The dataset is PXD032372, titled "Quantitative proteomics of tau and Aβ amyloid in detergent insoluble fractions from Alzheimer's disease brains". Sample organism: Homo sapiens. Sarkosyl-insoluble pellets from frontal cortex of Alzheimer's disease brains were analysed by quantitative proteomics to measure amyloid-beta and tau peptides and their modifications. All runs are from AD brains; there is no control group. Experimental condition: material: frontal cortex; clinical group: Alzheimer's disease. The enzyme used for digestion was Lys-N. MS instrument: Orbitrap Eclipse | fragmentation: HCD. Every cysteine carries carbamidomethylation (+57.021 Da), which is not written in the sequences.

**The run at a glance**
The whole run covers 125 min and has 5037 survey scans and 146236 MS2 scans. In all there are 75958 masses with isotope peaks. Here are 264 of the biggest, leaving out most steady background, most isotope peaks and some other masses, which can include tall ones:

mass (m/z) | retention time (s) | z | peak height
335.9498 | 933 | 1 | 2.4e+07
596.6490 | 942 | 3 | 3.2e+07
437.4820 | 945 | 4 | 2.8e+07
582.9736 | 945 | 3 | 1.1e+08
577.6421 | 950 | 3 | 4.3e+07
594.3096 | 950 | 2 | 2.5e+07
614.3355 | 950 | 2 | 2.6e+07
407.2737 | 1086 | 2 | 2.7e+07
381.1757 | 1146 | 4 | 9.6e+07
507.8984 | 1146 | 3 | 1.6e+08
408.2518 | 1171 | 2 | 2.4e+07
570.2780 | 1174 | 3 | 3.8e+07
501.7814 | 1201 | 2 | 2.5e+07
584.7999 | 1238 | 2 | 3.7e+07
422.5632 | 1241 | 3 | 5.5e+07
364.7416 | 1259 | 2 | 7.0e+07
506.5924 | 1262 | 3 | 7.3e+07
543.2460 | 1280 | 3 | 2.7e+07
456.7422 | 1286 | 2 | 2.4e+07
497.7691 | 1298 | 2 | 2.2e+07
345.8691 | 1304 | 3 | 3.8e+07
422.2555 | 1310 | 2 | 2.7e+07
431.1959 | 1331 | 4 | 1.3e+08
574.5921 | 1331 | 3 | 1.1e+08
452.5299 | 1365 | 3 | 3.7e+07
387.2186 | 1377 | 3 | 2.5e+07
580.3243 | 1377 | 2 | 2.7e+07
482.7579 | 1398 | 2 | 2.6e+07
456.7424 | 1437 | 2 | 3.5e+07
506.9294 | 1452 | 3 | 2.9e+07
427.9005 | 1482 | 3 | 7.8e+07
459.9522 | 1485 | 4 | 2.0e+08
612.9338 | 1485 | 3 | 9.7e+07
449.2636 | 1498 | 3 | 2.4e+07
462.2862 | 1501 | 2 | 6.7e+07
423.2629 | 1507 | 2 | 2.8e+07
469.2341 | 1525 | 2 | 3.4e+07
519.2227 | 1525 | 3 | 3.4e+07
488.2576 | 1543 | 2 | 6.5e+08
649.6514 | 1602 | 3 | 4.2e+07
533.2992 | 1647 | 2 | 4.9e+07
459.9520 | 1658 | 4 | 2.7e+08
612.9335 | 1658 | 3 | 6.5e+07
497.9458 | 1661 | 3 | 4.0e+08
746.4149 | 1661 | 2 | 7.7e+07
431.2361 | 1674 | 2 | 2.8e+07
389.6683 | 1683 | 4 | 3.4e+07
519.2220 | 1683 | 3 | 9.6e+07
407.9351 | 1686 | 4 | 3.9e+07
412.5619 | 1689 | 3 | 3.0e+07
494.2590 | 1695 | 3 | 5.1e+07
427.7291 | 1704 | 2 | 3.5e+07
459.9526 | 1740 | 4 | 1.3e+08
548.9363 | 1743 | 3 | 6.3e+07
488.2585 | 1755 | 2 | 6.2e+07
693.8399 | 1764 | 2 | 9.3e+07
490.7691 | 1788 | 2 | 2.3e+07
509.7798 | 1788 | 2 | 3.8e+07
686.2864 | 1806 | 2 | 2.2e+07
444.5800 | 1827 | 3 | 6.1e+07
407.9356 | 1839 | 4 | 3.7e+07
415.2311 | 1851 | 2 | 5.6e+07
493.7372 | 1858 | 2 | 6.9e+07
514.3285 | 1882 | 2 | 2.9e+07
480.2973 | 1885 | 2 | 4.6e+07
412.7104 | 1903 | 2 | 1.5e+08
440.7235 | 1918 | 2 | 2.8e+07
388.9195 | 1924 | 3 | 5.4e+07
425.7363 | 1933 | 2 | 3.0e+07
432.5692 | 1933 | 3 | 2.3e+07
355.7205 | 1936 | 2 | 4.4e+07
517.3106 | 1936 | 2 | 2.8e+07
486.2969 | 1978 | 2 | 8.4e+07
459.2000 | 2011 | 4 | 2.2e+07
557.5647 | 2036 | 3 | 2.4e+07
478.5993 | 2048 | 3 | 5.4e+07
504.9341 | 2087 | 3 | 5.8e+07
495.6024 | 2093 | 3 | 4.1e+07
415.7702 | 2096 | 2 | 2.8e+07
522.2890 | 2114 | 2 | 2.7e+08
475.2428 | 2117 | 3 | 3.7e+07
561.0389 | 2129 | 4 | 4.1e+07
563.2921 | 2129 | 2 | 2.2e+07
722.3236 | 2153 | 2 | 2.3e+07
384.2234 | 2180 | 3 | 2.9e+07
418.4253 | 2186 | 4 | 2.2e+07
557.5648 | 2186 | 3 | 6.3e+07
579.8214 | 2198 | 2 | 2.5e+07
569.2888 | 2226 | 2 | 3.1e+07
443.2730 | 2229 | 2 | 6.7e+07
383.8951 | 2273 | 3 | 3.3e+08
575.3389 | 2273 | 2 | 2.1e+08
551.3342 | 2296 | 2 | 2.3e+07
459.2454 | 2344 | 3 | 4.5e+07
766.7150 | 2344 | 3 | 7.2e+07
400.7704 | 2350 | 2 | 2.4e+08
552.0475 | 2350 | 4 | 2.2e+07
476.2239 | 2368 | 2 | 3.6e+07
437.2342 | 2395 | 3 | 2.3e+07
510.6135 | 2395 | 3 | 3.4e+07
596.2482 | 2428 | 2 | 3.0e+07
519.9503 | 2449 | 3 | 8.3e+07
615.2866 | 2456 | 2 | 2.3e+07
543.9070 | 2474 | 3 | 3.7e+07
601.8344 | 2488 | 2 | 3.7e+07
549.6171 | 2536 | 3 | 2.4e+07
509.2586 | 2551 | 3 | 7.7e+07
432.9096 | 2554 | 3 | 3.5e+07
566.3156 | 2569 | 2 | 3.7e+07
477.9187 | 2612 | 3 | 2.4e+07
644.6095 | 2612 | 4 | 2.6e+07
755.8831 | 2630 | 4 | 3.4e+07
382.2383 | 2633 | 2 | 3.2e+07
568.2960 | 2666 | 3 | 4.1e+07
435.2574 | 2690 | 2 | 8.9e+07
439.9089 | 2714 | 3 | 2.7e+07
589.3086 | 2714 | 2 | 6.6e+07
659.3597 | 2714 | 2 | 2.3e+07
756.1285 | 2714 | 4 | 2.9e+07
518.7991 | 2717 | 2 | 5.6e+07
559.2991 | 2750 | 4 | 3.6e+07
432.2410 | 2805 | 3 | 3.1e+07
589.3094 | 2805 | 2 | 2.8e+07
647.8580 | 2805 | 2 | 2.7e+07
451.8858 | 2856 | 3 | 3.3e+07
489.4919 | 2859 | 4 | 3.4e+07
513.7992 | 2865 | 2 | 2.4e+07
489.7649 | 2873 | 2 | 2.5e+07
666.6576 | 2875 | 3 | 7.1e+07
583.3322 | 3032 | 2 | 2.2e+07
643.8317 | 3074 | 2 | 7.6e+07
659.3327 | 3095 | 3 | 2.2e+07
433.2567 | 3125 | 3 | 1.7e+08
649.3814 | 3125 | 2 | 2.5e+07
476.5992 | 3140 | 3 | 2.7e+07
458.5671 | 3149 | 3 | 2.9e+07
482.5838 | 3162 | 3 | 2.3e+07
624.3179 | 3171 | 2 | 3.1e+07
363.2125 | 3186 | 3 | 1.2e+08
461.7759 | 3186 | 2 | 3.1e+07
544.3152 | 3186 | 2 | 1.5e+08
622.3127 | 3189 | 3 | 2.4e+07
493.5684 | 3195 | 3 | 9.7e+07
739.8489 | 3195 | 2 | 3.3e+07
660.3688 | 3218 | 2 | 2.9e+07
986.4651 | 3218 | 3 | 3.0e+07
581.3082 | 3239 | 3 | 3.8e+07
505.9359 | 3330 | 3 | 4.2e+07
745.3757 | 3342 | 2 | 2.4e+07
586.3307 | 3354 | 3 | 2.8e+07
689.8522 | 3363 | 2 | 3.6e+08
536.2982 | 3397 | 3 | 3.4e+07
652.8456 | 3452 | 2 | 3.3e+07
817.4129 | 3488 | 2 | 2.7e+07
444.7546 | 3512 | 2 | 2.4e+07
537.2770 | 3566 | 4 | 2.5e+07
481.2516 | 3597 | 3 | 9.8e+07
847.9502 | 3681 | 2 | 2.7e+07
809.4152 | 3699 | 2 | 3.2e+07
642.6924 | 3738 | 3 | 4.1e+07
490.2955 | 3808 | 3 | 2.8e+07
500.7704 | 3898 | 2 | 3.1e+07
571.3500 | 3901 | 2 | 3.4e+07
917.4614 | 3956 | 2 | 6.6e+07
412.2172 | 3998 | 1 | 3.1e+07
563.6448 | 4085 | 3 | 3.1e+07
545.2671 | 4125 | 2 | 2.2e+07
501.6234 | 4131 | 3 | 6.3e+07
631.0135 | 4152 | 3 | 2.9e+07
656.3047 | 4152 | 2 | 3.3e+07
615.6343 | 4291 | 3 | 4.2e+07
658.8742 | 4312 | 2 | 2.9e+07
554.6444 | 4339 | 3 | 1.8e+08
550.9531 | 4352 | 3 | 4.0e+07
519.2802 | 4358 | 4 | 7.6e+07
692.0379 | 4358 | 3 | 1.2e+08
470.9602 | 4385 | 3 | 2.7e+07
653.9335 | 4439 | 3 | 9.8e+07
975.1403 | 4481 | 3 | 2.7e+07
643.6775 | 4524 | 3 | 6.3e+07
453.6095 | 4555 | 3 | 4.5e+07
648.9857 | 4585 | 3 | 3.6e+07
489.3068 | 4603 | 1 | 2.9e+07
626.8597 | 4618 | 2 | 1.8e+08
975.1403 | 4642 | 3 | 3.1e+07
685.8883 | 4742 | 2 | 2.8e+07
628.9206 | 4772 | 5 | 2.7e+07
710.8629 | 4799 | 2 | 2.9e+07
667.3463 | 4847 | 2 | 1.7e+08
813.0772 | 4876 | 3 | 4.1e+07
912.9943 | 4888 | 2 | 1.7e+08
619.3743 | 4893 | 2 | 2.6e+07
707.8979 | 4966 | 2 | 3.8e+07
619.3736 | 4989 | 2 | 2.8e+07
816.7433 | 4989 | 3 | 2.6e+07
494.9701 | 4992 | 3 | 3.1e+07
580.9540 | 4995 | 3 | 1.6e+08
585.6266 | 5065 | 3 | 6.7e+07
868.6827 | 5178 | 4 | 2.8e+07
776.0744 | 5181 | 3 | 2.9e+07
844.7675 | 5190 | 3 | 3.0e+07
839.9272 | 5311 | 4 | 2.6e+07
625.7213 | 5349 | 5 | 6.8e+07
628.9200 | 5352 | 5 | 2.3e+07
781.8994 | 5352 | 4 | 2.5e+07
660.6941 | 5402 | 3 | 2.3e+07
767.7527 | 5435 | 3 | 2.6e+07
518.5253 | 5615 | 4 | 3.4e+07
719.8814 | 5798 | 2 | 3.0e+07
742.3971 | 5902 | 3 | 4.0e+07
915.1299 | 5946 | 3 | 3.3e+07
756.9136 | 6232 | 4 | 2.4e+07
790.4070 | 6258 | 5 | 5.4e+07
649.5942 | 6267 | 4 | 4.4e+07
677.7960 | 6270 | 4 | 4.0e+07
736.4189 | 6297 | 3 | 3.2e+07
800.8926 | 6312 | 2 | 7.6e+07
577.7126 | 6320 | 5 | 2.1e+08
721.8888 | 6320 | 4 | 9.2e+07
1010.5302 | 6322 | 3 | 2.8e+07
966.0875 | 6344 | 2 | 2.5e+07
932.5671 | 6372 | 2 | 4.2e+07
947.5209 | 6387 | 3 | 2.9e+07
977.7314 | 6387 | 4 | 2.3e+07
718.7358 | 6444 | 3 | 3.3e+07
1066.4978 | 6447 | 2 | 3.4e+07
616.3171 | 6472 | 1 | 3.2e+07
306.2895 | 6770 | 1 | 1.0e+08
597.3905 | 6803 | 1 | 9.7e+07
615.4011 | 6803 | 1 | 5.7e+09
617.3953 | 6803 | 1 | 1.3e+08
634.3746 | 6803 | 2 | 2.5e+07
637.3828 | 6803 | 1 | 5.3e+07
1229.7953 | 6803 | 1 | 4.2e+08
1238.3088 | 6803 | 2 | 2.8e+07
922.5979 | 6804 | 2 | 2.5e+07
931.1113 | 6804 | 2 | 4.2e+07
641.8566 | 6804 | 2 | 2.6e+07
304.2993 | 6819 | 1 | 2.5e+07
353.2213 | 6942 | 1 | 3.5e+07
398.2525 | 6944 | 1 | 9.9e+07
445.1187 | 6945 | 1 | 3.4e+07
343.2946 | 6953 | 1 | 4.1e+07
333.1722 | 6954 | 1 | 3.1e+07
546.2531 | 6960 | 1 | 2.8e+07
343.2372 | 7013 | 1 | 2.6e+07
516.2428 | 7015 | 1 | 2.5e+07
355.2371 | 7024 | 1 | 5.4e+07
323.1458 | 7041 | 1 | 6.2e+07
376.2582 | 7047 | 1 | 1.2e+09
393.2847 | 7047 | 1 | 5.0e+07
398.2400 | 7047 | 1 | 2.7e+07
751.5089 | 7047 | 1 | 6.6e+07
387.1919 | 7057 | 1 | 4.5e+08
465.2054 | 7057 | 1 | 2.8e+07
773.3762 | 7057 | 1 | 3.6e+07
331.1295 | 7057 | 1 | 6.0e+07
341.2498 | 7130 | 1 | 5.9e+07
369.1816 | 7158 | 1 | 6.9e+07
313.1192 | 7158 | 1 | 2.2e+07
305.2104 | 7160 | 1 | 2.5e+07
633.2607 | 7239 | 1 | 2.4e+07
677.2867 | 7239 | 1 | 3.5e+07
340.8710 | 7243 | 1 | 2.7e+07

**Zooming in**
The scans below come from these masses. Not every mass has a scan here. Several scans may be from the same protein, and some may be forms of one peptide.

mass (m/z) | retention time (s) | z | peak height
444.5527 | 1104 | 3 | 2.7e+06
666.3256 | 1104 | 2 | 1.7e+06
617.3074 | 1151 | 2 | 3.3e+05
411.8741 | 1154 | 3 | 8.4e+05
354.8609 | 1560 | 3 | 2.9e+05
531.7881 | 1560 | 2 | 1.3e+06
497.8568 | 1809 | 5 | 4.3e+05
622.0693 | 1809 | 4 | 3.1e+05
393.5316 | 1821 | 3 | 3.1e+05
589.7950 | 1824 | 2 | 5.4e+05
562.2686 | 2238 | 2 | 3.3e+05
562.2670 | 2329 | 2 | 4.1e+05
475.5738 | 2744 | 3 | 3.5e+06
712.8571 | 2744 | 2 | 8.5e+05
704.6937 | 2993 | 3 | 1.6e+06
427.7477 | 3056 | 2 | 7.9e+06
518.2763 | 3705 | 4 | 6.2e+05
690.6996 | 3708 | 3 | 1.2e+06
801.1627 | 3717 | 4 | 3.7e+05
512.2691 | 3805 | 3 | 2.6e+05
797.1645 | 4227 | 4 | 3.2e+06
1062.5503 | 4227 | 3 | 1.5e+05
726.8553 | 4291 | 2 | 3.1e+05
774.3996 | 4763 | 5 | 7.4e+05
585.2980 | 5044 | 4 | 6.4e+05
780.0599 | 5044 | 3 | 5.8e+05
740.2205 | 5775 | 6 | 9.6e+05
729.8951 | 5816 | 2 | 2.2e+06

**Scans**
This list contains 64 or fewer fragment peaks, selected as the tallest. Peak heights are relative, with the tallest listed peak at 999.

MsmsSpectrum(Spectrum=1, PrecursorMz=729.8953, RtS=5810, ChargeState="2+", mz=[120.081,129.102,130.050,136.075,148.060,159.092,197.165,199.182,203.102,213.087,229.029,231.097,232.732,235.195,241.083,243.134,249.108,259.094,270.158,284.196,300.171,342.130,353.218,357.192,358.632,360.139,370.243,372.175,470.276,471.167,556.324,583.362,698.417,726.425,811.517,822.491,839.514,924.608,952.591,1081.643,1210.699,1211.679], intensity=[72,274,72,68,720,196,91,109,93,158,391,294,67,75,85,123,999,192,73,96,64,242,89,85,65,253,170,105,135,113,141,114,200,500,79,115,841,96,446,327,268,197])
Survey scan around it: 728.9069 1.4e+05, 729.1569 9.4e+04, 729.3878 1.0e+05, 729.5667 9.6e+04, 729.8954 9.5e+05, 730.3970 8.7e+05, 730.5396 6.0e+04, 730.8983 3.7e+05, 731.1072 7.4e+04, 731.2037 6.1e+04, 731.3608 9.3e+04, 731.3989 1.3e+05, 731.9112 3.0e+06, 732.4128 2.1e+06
Candidate: KQLWGLLIEETE
Certainty: 99%
Identified fragments: 148.060 [y1] | 249.108 [y2] | 370.243 [b3] | 556.324 [b4] | 726.425 [b6] | 839.514 [b7] | 952.591 [b8] | 1081.643 [b9] | 1210.699 [b10] | 130.050 [y1-H2O] | 231.097 [y2-H2O] | 360.139 [y3-H2O] | 353.218 [b3-NH3] | 822.491 [b7-NH3] | 811.517 [a7] | 924.608 [a8] | 241.083 [int(EE-H2O)] | 243.134 [int(IE)] | 259.094 [int(EE)] | 284.196 [int(GLL)] | 300.171 [int(LW)] | 357.192 [int(LWG)] | 372.175 [int(IEE)] | 470.276 [int(LWGL)] | 159.092 [imm. W]

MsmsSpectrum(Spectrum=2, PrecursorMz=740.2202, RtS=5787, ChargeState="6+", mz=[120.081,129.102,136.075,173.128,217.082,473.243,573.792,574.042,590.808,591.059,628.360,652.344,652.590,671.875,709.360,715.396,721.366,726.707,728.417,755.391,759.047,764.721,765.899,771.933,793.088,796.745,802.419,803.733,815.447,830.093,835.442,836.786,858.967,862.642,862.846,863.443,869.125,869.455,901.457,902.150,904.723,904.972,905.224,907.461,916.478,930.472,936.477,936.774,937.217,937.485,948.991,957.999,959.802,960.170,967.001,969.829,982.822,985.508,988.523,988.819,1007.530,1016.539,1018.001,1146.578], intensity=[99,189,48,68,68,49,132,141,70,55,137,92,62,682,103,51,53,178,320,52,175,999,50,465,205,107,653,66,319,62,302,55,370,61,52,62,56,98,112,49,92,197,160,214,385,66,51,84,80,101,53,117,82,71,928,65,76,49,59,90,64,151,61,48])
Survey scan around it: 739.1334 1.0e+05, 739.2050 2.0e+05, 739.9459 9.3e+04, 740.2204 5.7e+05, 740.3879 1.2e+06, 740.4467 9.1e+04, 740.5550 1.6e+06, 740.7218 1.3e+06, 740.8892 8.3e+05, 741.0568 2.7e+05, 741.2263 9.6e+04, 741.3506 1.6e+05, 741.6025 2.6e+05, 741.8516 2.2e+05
Candidate: KEIQGHQPRIDDIFERSQNIVTDSSSLSAEAIRQRLADL
Certainty: 90%
Identified fragments: 628.360 [y11++] | 671.875 [y12++] | 728.417 [y13++] | 771.933 [y14++] | 815.447 [y15++] | 858.967 [y16++] | 916.478 [y17++] | 967.001 [y18++] | 1016.539 [y19++] | 709.360 [b12++] | 473.243 [b12+++] | 765.899 [b13++] | 726.707 [b18+++] | 1146.578 [b19++] | 764.721 [b19+++] | 802.419 [b20+++] | 835.442 [b21+++] | 869.125 [b22+++] | 907.461 [b23+++] | 936.477 [b24+++] | 957.999 [y18-H2O++] | 1007.530 [y19-H2O++] | 901.457 [b8-NH3] | 217.082 [int(TD)] | 120.081 [imm. F] | 869.455 [b22+++ 13C]

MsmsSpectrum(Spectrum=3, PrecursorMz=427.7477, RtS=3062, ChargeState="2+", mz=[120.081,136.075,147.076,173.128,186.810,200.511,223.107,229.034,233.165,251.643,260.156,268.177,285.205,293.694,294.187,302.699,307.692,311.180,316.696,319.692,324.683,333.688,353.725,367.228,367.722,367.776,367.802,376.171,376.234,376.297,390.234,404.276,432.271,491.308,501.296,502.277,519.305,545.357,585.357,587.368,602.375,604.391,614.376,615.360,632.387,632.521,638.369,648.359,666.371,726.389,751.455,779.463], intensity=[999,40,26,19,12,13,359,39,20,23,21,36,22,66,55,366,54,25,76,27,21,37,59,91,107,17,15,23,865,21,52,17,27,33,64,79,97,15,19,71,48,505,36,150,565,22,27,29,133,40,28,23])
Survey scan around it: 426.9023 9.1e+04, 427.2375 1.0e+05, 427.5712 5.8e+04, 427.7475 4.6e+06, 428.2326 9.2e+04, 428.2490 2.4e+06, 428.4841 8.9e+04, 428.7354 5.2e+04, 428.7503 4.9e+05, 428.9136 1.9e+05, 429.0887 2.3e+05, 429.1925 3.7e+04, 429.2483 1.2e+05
Candidate: KRFSLFG
Certainty: 99%
Identified fragments: 223.107 [y2] | 726.389 [y6] | 285.205 [b2] | 432.271 [b3] | 519.305 [b4] | 260.156 [b4++] | 632.387 [b5] | 316.696 [b5++] | 779.463 [b6] | 390.234 [b6++] | 268.177 [b2-NH3] | 501.296 [b4-H2O] | 502.277 [b4-NH3] | 251.643 [b4-NH3++] | 614.376 [b5-H2O] | 615.360 [b5-NH3] | 307.692 [b5-H2O++] | 404.276 [a3] | 491.308 [a4] | 604.391 [a5] | 120.081 [imm. F]

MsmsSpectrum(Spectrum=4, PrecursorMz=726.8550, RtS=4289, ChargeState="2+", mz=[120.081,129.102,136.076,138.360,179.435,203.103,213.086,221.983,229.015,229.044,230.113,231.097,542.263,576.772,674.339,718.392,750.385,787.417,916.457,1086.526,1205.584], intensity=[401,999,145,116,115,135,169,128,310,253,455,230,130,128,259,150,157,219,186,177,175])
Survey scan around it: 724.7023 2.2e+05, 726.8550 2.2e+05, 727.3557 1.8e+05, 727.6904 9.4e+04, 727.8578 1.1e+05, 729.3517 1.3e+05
Candidate: KMWEVLESTTQT
Certainty: 90%
Identified fragments: 674.339 [b5] | 787.417 [b6] | 916.457 [b7] | 1205.584 [b10] | 230.113 [y2-H2O] | 231.097 [y2-NH3] | 1086.526 [b9-H2O]

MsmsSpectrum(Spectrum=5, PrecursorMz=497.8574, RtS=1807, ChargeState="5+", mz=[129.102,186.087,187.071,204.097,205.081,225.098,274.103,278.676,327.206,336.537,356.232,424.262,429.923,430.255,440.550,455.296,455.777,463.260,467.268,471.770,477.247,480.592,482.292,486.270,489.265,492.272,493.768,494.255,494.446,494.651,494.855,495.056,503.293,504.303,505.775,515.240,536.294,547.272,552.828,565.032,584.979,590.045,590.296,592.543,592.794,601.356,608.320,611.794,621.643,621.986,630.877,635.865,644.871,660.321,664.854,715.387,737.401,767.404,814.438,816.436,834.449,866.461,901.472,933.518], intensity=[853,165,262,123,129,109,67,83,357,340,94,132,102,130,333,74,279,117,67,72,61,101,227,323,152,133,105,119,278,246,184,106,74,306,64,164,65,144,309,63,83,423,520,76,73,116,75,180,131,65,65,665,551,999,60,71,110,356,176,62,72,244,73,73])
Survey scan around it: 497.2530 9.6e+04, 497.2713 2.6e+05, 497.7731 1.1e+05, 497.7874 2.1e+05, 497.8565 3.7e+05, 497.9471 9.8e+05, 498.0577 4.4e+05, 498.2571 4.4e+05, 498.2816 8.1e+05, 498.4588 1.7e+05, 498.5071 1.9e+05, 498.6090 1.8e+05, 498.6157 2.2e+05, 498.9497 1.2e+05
Candidate: KTSRALVADSHPESERISMRQS
Certainty: 60%
Identified fragments: 547.272 [y9++] | 611.794 [y10++] | 660.321 [y11++] | 440.550 [y11+++] | 471.770 [b9++] | 463.260 [b9-NH3++] | 494.255 [precursor-H2O^5] | 494.446 [precursor-NH3^5] | 494.651 [precursor-NH3^5 13C] | 494.855 [precursor-NH3^5 13C2] | 495.056 [precursor-NH3^5 13C3]

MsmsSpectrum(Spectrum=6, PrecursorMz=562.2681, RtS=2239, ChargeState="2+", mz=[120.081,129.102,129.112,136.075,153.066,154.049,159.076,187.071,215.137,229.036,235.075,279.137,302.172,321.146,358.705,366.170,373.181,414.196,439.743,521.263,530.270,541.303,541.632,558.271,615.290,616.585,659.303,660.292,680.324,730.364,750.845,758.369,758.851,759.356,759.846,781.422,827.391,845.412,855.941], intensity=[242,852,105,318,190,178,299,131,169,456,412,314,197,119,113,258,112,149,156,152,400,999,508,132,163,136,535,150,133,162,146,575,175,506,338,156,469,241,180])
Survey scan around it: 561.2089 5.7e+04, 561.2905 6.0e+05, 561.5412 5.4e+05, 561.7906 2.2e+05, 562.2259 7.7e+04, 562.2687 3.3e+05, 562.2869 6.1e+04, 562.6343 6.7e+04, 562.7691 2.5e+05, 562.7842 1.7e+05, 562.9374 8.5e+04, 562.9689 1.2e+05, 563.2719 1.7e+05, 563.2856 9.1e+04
Candidate: KDEQSAVSM(ox)L
Certainty: 90%
Identified fragments: 279.137 [y2] | 366.170 [y3] | 659.303 [b6] | 758.369 [b7] | 845.412 [b8] | 215.137 [y2-CH4SO] | 302.172 [y3-CH4SO] | 321.146 [b6-H2O++] | 827.391 [b8-H2O] | 414.196 [b8-H2O++] | 530.270 [precursor-CH4SO++]

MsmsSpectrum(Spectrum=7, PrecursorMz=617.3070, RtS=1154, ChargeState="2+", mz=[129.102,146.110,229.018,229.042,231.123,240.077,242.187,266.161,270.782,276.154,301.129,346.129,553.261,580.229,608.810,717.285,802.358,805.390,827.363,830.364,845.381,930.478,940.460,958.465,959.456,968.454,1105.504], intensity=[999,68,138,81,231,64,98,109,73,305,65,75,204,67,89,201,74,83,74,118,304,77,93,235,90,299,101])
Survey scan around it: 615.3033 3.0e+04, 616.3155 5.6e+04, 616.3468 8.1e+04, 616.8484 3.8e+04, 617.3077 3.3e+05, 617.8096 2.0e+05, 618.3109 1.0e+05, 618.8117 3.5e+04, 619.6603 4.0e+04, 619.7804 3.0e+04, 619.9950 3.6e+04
Candidate: KHYASEEIKE
Certainty: 99%
Identified fragments: 276.154 [y2] | 805.390 [y7] | 968.454 [y8] | 1105.504 [y9] | 553.261 [y9++] | 266.161 [b2] | 845.381 [b7] | 958.465 [b8] | 827.363 [b7-H2O] | 940.460 [b8-H2O] | 242.187 [int(IK)] | 301.129 [int(HY)]

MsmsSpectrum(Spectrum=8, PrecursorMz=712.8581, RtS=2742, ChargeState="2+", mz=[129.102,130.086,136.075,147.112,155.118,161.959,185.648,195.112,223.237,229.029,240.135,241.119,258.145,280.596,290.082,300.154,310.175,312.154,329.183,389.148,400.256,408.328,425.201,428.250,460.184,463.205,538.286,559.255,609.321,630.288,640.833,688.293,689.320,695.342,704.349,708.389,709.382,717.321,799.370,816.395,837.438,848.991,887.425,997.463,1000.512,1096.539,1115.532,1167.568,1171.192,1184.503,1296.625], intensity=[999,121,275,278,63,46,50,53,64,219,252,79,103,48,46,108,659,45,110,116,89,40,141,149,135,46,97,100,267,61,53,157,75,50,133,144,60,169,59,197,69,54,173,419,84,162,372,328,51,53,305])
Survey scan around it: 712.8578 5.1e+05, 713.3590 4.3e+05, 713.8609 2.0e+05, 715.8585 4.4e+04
Candidate: KEAVCEVALDYK
Certainty: 99%
Identified fragments: 147.112 [y1] | 310.175 [y2] | 425.201 [y3] | 538.286 [y4] | 609.321 [y5] | 708.389 [y6] | 837.438 [y7] | 997.463 [y8] | 1096.539 [y9] | 1167.568 [y10] | 1296.625 [y11] | 258.145 [b2] | 329.183 [b3] | 428.250 [b4] | 717.321 [b6] | 816.395 [b7] | 887.425 [b8] | 1000.512 [b9] | 1115.532 [b10] | 129.102 [y1-H2O] | 130.086 [y1-NH3] | 240.135 [b2-H2O] | 241.119 [b2-NH3] | 312.154 [b3-NH3] | 799.370 [b7-NH3] | 400.256 [a4] | 704.349 [precursor-NH3++] | 290.082 [int(CE)] | 300.154 [int(EAV)] | 389.148 [int(VCE)] | 460.184 [int(EAVC)] | 136.075 [imm. Y]

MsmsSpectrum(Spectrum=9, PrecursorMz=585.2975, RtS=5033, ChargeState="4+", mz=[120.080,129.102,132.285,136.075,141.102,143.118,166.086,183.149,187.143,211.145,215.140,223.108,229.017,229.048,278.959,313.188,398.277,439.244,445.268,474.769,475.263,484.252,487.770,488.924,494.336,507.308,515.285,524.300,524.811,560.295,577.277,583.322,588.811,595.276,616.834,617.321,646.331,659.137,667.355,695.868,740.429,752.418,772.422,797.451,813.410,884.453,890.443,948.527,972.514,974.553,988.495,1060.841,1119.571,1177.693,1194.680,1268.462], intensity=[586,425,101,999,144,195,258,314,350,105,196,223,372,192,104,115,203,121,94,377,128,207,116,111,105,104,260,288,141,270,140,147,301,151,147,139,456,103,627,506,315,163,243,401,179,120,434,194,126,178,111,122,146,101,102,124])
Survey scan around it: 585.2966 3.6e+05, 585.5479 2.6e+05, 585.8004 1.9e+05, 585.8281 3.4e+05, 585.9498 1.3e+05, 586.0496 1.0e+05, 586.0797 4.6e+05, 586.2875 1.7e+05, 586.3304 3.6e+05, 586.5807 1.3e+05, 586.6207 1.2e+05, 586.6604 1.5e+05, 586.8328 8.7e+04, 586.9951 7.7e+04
Candidate: KHQILEQAVEDYAETVHQLS
Certainty: 99%
Identified fragments: 484.252 [y4] | 583.322 [y5] | 813.410 [y7] | 884.453 [y8] | 507.308 [b4] | 439.244 [b7++] | 948.527 [b8] | 474.769 [b8++] | 524.300 [b9++] | 588.811 [b10++] | 646.331 [b11++] | 136.075 [imm. Y]

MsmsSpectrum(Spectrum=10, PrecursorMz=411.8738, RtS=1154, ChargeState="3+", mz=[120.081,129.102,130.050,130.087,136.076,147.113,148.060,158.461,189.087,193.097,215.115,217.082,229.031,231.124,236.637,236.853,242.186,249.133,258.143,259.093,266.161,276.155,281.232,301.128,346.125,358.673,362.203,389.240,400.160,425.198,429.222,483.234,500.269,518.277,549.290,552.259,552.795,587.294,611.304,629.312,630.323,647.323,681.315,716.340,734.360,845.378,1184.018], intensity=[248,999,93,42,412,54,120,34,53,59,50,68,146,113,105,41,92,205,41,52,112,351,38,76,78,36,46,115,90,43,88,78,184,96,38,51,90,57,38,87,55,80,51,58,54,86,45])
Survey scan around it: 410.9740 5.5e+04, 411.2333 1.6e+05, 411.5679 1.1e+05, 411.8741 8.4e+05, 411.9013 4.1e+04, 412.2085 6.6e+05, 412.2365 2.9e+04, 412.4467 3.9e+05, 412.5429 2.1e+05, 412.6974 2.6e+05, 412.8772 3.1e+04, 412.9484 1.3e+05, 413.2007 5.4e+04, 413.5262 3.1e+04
The same neutral mass as scan 7, in a different charge state and at about the same time. The peaks in common include that scan's b2, b7 and y2.
Candidate: KHYASEEIKE
Certainty: 99%
Identified fragments: 148.060 [y1] | 276.155 [y2] | 389.240 [y3] | 518.277 [y4] | 647.323 [y5] | 734.360 [y6] | 266.161 [b2] | 429.222 [b3] | 215.115 [b3++] | 500.269 [b4] | 587.294 [b5] | 716.340 [b6] | 358.673 [b6++] | 845.378 [b7] | 130.050 [y1-H2O] | 258.143 [y2-H2O] | 629.312 [y5-H2O] | 249.133 [b2-NH3] | 483.234 [b4-NH3] | 189.087 [int(SE-CO)] | 217.082 [int(SE)] | 242.186 [int(IK)] | 259.093 [int(EE)] | 301.128 [int(HY)] | 346.125 [int(SEE)] | 136.076 [imm. Y]

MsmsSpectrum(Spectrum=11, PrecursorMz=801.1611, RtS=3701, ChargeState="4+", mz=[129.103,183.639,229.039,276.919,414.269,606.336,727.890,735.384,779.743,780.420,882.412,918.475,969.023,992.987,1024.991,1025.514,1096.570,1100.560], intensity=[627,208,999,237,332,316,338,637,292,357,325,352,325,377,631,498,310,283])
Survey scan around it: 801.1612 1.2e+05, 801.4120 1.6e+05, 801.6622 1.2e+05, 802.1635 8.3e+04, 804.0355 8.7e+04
Candidate: KTALPAQSAATLPARTQETPSAQM(ox)EGFLNR
Certainty: 60%
Identified fragments: 606.336 [y5] | 735.384 [y6] | 882.412 [y7] | 1024.991 [y18++] | 414.269 [b4] | 969.023 [b19++] | 1096.570 [b22++] | 992.987 [y18-CH4SO++] | 780.420 [b8-NH3]

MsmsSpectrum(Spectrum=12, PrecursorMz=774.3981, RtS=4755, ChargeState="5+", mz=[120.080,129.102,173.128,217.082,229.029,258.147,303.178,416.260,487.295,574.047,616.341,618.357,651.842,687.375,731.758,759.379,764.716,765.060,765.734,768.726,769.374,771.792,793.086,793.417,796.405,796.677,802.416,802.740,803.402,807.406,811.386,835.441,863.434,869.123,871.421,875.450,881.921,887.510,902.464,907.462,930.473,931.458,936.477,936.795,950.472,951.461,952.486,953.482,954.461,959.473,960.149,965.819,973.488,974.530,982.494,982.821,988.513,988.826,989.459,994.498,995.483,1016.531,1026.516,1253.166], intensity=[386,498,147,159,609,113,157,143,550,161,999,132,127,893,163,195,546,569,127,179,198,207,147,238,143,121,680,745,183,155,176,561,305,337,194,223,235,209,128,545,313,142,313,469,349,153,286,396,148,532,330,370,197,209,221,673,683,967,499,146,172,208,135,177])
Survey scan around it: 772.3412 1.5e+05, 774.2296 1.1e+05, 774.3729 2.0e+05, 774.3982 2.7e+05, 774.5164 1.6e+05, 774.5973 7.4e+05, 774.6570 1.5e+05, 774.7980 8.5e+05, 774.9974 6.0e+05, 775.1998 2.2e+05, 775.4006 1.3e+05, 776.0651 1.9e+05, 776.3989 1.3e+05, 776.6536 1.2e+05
Compared with scan 2, the neutral mass is about 568.32 Da lighter. The peaks in common include that scan's b19+++, b20+++, b21+++, b22+++, b23+++ and b24+++.
Candidate: KEIQGHQPRIDDIFERSQNIVTDSSSLSAEAIRQ
Certainty: 99%
Identified fragments: 303.178 [y2] | 416.260 [y3] | 487.295 [y4] | 616.341 [y5] | 687.375 [y6] | 887.510 [y8] | 974.530 [y9] | 953.482 [y18++] | 1016.531 [y27+++] | 258.147 [b2] | 651.842 [b11++] | 764.716 [b19+++] | 802.416 [b20+++] | 835.441 [b21+++] | 869.123 [b22+++] | 907.462 [b23+++] | 936.477 [b24+++] | 994.498 [b26+++] | 973.488 [b16-NH3++] | 120.080 [imm. F]

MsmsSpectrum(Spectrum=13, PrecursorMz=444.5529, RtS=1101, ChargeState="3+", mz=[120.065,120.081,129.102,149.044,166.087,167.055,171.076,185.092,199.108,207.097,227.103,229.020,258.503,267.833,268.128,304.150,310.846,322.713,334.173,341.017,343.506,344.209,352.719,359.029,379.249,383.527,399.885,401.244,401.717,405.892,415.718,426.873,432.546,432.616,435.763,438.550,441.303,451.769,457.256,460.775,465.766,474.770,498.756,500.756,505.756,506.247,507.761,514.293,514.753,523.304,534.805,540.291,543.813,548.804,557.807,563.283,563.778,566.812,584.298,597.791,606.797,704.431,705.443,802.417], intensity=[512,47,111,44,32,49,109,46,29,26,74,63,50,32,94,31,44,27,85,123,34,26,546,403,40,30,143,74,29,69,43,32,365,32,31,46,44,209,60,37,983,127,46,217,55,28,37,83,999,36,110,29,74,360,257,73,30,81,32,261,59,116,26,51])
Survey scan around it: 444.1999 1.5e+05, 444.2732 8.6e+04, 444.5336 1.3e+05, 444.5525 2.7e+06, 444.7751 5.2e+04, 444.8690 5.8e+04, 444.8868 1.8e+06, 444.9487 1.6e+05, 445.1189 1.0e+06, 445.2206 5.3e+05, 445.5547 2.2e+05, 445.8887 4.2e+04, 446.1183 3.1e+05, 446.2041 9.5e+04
Candidate: KRRPPS(ph)PEPST
Certainty: 98%
Identified fragments: 120.065 [y1] | 207.097 [y2] | 304.150 [y3] | 441.303 [b3] | 514.753 [b8++] | 563.283 [b9++] | 606.797 [b10++] | 704.431 [b6-H3PO4] | 352.719 [b6-H3PO4++] | 401.244 [b7-H3PO4++] | 465.766 [b8-H3PO4++] | 506.247 [b8-NH3++] | 514.293 [b9-H3PO4++] | 557.807 [b10-H3PO4++] | 597.791 [b10-H2O++] | 438.550 [precursor-H2O+++] | 185.092 [int(PS)] | 199.108 [int(PE-CO)] | 227.103 [int(PE)]

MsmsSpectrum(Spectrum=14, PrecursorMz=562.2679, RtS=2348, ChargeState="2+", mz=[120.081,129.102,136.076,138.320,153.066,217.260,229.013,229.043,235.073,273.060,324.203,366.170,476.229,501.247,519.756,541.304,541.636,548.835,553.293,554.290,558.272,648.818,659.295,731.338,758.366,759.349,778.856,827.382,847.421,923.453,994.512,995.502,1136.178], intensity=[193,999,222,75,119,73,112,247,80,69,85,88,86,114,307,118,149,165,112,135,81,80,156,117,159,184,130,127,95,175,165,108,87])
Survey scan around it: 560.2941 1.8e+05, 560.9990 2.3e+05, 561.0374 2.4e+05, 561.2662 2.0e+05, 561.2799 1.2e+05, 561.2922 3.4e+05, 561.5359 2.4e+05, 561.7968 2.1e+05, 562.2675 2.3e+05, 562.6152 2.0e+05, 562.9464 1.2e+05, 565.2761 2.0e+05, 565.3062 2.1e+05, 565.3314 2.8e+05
The same precursor as scan 6, but 2 min later. Shared peaks include scan 6's b6, b7 and y3.
Candidate: KDEQSAVSM(ox)L
Certainty: 60%
Identified fragments: 366.170 [y3] | 659.295 [b6] | 758.366 [b7] | 827.382 [b8-H2O]

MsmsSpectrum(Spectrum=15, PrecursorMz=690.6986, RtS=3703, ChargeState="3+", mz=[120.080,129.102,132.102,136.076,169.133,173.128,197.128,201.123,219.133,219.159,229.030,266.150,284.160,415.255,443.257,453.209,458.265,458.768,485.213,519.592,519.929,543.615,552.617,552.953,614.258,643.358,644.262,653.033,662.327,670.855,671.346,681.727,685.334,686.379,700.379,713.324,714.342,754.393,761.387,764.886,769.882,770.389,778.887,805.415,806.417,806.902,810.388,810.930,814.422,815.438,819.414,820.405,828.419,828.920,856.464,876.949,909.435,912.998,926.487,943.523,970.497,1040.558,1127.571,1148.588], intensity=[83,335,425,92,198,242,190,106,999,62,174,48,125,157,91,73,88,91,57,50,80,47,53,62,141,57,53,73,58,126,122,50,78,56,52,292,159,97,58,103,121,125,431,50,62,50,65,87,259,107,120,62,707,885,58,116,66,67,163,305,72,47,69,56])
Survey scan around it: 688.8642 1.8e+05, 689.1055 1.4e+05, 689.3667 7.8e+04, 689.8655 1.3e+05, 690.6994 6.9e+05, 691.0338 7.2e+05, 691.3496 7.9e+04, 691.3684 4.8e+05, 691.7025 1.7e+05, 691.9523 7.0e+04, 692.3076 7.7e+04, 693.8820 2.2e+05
Candidate: KDAKTAASGIPYHSEVPVSL
Certainty: 99%
Identified fragments: 132.102 [y1] | 219.133 [y2] | 415.255 [y4] | 643.358 [y6] | 1127.571 [y10] | 814.422 [y16++] | 443.257 [b4] | 686.379 [b7] | 943.523 [b10] | 1040.558 [b11] | 670.855 [b13++] | 778.887 [b15++] | 828.419 [b16++] | 876.949 [b17++] | 926.487 [b18++] | 201.123 [y2-H2O] | 805.415 [y16-H2O++] | 662.327 [b13-NH3++] | 769.882 [b15-H2O++] | 770.389 [b15-NH3++] | 819.414 [b16-H2O++] | 169.133 [int(VP-CO)] | 197.128 [int(VP)] | 266.150 [int(PVS-H2O)] | 284.160 [int(PVS)] | 453.209 [int(HSEV)] | 485.213 [int(PYHS)] | 614.258 [int(PYHSE)] | 713.324 [int(PYHSEV)] | 136.076 [imm. Y] | 828.920 [b16++ 13C]

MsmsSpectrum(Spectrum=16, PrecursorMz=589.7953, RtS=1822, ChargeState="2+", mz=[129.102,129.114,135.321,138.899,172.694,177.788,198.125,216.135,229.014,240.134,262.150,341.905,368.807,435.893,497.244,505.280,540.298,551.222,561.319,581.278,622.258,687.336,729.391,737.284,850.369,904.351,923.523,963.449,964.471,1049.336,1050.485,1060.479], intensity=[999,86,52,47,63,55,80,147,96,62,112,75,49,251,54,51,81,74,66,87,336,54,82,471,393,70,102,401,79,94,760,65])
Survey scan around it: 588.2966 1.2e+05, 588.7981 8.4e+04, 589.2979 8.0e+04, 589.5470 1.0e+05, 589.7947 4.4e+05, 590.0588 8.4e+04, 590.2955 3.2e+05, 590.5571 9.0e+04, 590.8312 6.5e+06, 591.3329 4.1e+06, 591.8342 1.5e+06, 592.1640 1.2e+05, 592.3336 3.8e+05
Candidate: KSLLDACESR
Certainty: 99%
Identified fragments: 262.150 [y2] | 551.222 [y4] | 622.258 [y5] | 737.284 [y6] | 850.369 [y7] | 963.449 [y8] | 1050.485 [y9] | 216.135 [b2] | 198.125 [b2-H2O] | 540.298 [b5-NH3] | 581.278 [precursor-NH3++] | 129.114 [imm. R]

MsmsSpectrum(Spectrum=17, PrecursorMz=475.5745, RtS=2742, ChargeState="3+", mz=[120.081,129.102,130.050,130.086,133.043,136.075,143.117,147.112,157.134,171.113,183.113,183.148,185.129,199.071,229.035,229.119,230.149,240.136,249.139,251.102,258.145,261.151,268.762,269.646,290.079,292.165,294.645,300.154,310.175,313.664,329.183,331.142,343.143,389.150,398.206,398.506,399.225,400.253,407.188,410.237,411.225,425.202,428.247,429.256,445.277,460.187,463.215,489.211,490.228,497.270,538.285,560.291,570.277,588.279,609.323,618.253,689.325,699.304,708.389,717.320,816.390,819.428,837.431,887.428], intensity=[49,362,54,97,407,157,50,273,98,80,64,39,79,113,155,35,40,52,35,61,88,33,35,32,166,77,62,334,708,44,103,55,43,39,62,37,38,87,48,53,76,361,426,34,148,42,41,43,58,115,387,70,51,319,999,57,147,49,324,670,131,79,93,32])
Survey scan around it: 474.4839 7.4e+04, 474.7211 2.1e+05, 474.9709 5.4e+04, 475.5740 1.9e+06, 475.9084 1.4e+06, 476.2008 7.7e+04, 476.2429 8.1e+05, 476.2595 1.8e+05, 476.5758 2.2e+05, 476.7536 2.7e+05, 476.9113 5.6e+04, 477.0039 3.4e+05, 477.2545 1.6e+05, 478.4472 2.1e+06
Same neutral mass as scan 8, in a different charge state and at about the same time. Recurring here: that scan's b8, y1, y2, y3, y4, y5, y6 and y7.
Candidate: KEAVCEVALDYK
Certainty: 99%
Identified fragments: 147.112 [y1] | 310.175 [y2] | 425.202 [y3] | 538.285 [y4] | 269.646 [y4++] | 609.323 [y5] | 708.389 [y6] | 837.431 [y7] | 258.145 [b2] | 329.183 [b3] | 428.247 [b4] | 588.279 [b5] | 294.645 [b5++] | 717.320 [b6] | 816.390 [b7] | 887.428 [b8] | 129.102 [y1-H2O] | 130.086 [y1-NH3] | 292.165 [y2-H2O] | 407.188 [y3-H2O] | 819.428 [y7-H2O] | 490.228 [y8-H2O++] | 240.136 [b2-H2O] | 410.237 [b4-H2O] | 411.225 [b4-NH3] | 699.304 [b6-H2O] | 230.149 [a2] | 400.253 [a4] | 689.325 [a6] | 143.117 [int(AV-CO)] | 157.134 [int(AL-CO)] | 171.113 [int(AV)] | 185.129 [int(AL)] | 229.119 [int(EV)] | 290.079 [int(CE)] | 300.154 [int(EAV)] | 331.142 [int(AVC)] | 389.150 [int(VCE)] | 399.225 [int(VALD)] | 460.187 [int(EAVC)] | 463.215 [int(ALDY)] | 133.043 [imm. C(cam)] | 136.075 [imm. Y]

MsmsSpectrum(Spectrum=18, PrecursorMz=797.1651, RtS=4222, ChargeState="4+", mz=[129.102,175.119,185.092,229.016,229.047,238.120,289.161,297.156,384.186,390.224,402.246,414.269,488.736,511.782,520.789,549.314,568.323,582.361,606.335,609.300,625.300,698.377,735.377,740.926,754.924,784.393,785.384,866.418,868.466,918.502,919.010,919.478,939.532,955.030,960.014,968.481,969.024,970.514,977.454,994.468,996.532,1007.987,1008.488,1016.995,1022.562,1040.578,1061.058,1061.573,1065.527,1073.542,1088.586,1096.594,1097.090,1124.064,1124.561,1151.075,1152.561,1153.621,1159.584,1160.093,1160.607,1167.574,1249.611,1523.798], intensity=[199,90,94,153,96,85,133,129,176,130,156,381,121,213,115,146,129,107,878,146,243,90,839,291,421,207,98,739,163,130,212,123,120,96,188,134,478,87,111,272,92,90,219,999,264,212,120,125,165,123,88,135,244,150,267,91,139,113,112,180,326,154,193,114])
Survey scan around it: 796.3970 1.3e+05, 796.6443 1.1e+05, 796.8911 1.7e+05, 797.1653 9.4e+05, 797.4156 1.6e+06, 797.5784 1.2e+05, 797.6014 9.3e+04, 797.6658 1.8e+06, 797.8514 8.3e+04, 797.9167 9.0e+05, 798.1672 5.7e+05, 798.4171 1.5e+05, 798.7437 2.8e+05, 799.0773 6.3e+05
Candidate: KTALPAQSAATLPARTQETPSAQMEGFLNR
Certainty: 99%
Identified fragments: 175.119 [y1] | 289.161 [y2] | 402.246 [y3] | 549.314 [y4] | 606.335 [y5] | 735.377 [y6] | 866.418 [y7] | 994.468 [y8] | 1065.527 [y9] | 1152.561 [y10] | 1249.611 [y11] | 625.300 [y11++] | 968.481 [y17++] | 1016.995 [y18++] | 1073.542 [y19++] | 1124.064 [y20++] | 1159.584 [y21++] | 414.269 [b4] | 582.361 [b6] | 939.532 [b10] | 1040.578 [b11] | 520.789 [b11++] | 918.502 [b18++] | 969.024 [b19++] | 1061.058 [b21++] | 1096.594 [b22++] | 1160.607 [b23++] | 977.454 [y8-NH3] | 488.736 [y8-H2O++] | 1007.987 [y18-H2O++] | 1008.488 [y18-NH3++] | 1151.075 [y21-NH3++] | 390.224 [b8-H2O++] | 1022.562 [b11-H2O] | 511.782 [b11-H2O++] | 568.323 [b12-H2O++] | 960.014 [b19-H2O++] | 185.092 [int(PS)] | 297.156 [int(PAQ)] | 384.186 [int(PAQS)] | 919.010 [b18++ 13C] | 1097.090 [b22++ 13C] | 1124.561 [y20++ 13C] | 1160.093 [y21++ 13C]

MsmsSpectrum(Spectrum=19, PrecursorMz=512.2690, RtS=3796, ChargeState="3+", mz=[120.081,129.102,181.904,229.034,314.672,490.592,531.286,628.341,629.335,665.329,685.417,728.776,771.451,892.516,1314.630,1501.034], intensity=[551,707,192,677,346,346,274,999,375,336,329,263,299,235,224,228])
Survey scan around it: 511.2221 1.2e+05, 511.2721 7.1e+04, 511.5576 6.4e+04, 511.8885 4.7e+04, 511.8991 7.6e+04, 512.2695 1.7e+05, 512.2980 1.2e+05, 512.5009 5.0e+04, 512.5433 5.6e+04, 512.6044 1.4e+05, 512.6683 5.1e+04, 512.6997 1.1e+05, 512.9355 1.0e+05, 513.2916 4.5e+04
Candidate: KFM(ox)ELLEPLNER
Certainty: 90%
Identified fragments: 531.286 [y4] | 628.341 [y5] | 314.672 [y5++] | 665.329 [b5] | 120.081 [imm. F]

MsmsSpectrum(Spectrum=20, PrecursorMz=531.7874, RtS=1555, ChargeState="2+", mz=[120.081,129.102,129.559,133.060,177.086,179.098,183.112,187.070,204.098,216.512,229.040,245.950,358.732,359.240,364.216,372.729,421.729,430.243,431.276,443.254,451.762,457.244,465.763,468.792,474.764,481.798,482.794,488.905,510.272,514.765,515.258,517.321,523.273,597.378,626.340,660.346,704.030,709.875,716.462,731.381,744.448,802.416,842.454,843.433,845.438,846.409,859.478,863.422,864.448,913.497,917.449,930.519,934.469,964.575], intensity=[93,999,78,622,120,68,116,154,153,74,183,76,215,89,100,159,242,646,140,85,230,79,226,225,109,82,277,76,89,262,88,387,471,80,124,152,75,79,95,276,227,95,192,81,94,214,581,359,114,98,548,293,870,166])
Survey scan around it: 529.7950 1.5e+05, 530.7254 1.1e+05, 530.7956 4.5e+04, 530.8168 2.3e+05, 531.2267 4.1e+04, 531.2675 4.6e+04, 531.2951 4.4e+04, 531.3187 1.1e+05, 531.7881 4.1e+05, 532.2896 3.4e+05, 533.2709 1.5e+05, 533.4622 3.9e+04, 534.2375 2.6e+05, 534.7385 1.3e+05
Candidate: KAQRLFDAN
Certainty: 99%
Identified fragments: 133.060 [y1] | 204.098 [y2] | 863.422 [y7] | 934.469 [y8] | 597.378 [b5] | 744.448 [b6] | 372.729 [b6++] | 859.478 [b7] | 430.243 [b7++] | 930.519 [b8] | 465.763 [b8++] | 187.070 [y2-NH3] | 845.438 [y7-H2O] | 846.409 [y7-NH3] | 917.449 [y8-NH3] | 183.112 [b2-NH3] | 364.216 [b6-NH3++] | 842.454 [b7-NH3] | 421.729 [b7-NH3++] | 913.497 [b8-NH3] | 457.244 [b8-NH3++] | 523.273 [precursor-NH3++] | 120.081 [imm. F]

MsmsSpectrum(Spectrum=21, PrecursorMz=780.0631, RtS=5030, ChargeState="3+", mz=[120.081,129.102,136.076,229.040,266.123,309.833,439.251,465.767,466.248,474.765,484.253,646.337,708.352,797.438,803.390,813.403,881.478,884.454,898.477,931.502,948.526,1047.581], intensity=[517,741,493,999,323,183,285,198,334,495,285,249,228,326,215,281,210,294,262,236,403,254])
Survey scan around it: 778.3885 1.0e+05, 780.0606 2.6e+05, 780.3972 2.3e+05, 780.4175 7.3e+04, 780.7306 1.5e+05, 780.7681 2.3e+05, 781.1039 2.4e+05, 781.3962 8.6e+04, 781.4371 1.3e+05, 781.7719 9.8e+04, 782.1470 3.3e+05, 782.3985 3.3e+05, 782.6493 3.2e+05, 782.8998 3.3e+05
Same neutral mass as scan 9, in a different charge state and at about the same time. The peaks in common include that scan's b7++, b8, b8++, b11++, y4, y7 and y8.
Candidate: KHQILEQAVEDYAETVHQLS
Certainty: 90%
Identified fragments: 484.253 [y4] | 813.403 [y7] | 884.454 [y8] | 439.251 [b7++] | 948.526 [b8] | 474.765 [b8++] | 1047.581 [b9] | 646.337 [b11++] | 466.248 [y4-H2O] | 931.502 [b8-NH3] | 465.767 [b8-H2O++] | 266.123 [int(HQ)] | 136.076 [imm. Y]

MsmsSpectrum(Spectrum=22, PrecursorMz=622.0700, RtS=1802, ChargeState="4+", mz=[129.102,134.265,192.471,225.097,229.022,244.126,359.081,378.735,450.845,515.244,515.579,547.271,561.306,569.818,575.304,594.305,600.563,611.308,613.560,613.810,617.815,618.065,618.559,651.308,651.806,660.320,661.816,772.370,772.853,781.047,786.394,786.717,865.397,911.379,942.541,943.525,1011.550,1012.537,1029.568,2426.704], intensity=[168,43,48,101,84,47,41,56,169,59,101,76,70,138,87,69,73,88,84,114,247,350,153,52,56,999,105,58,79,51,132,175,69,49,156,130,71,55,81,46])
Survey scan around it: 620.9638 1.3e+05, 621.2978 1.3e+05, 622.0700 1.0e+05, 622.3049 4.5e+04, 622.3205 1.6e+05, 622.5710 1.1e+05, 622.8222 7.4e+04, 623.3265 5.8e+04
Candidate: KTSRALVADSHPESERISMRQS
Certainty: 90%
Identified fragments: 547.271 [y9++] | 660.320 [y11++] | 772.370 [y13++] | 515.244 [y13+++] | 865.397 [y15++] | 786.394 [y21+++] | 378.735 [b7++] | 942.541 [b9] | 1029.568 [b10] | 651.308 [y11-H2O++] | 651.806 [y11-NH3++] | 1011.550 [b10-H2O] | 1012.537 [b10-NH3] | 575.304 [b11-NH3++] | 617.815 [precursor-NH3++++] | 225.097 [int(SH)] | 515.579 [y13+++ 13C] | 618.065 [precursor-NH3++++ 13C]

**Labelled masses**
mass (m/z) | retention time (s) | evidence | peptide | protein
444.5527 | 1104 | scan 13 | KRRPPS(ph)PEPST | SPTBN1
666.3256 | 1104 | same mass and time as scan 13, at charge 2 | KRRPPS(ph)PEPST | SPTBN1
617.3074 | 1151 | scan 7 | KHYASEEIKE | SPTBN1
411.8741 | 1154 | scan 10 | KHYASEEIKE | SPTBN1
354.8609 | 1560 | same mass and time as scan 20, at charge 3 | KAQRLFDAN | SPTBN1
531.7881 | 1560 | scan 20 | KAQRLFDAN | SPTBN1
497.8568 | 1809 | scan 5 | KTSRALVADSHPESERISMRQS (uncertain) | SPTBN1, if the peptide is right
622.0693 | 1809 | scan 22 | KTSRALVADSHPESERISMRQS | SPTBN1
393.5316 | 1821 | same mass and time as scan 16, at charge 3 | KSLLDACESR | SPTBN1
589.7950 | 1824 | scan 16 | KSLLDACESR | SPTBN1
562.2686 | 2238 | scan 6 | KDEQSAVSM(ox)L | SPTBN1
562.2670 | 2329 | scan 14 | KDEQSAVSM(ox)L (uncertain) | SPTBN1, if the peptide is right
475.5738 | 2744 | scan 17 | KEAVCEVALDYK | SPTBN1
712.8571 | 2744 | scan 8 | KEAVCEVALDYK | SPTBN1
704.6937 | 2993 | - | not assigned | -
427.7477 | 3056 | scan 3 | KRFSLFG | SPTBN1
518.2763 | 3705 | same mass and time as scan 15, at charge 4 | KDAKTAASGIPYHSEVPVSL | SPTBN1
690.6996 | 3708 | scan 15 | KDAKTAASGIPYHSEVPVSL | SPTBN1
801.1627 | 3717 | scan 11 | KTALPAQSAATLPARTQETPSAQM(ox)EGFLNR (uncertain) | SPTBN1, if the peptide is right
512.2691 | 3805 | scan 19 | KFM(ox)ELLEPLNER | SPTBN1
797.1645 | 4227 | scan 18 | KTALPAQSAATLPARTQETPSAQMEGFLNR | SPTBN1
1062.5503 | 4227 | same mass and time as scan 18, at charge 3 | KTALPAQSAATLPARTQETPSAQMEGFLNR | SPTBN1
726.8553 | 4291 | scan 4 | KMWEVLESTTQT | SPTBN1
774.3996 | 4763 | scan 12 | KEIQGHQPRIDDIFERSQNIVTDSSSLSAEAIRQ | SPTBN1
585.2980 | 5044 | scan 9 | KHQILEQAVEDYAETVHQLS | SPTBN1
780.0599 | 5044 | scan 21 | KHQILEQAVEDYAETVHQLS | SPTBN1
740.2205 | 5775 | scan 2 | KEIQGHQPRIDDIFERSQNIVTDSSSLSAEAIRQRLADL | SPTBN1
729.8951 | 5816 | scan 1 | KQLWGLLIEETE | SPTBN1

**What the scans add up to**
- Scans 1, 2, 3, 4, 6, 7, 8, 9, 10, 12, 13, 15, 16, 17, 18, 19, 20, 21 and 22: 16 peptides of Spectrin beta chain, non-erythrocytic 1 (SPTBN1, Q01082). These scans cover residues 1360-1380, 1466-1477, 1532-1582, 1622-1631, 1633-1674, 1894-1903, 1981-1990, 2097-2107, 2177-2206, 2238-2269 and 2355-2361 of its 2364 residues. Scans 5, 11 and 14 may belong here too.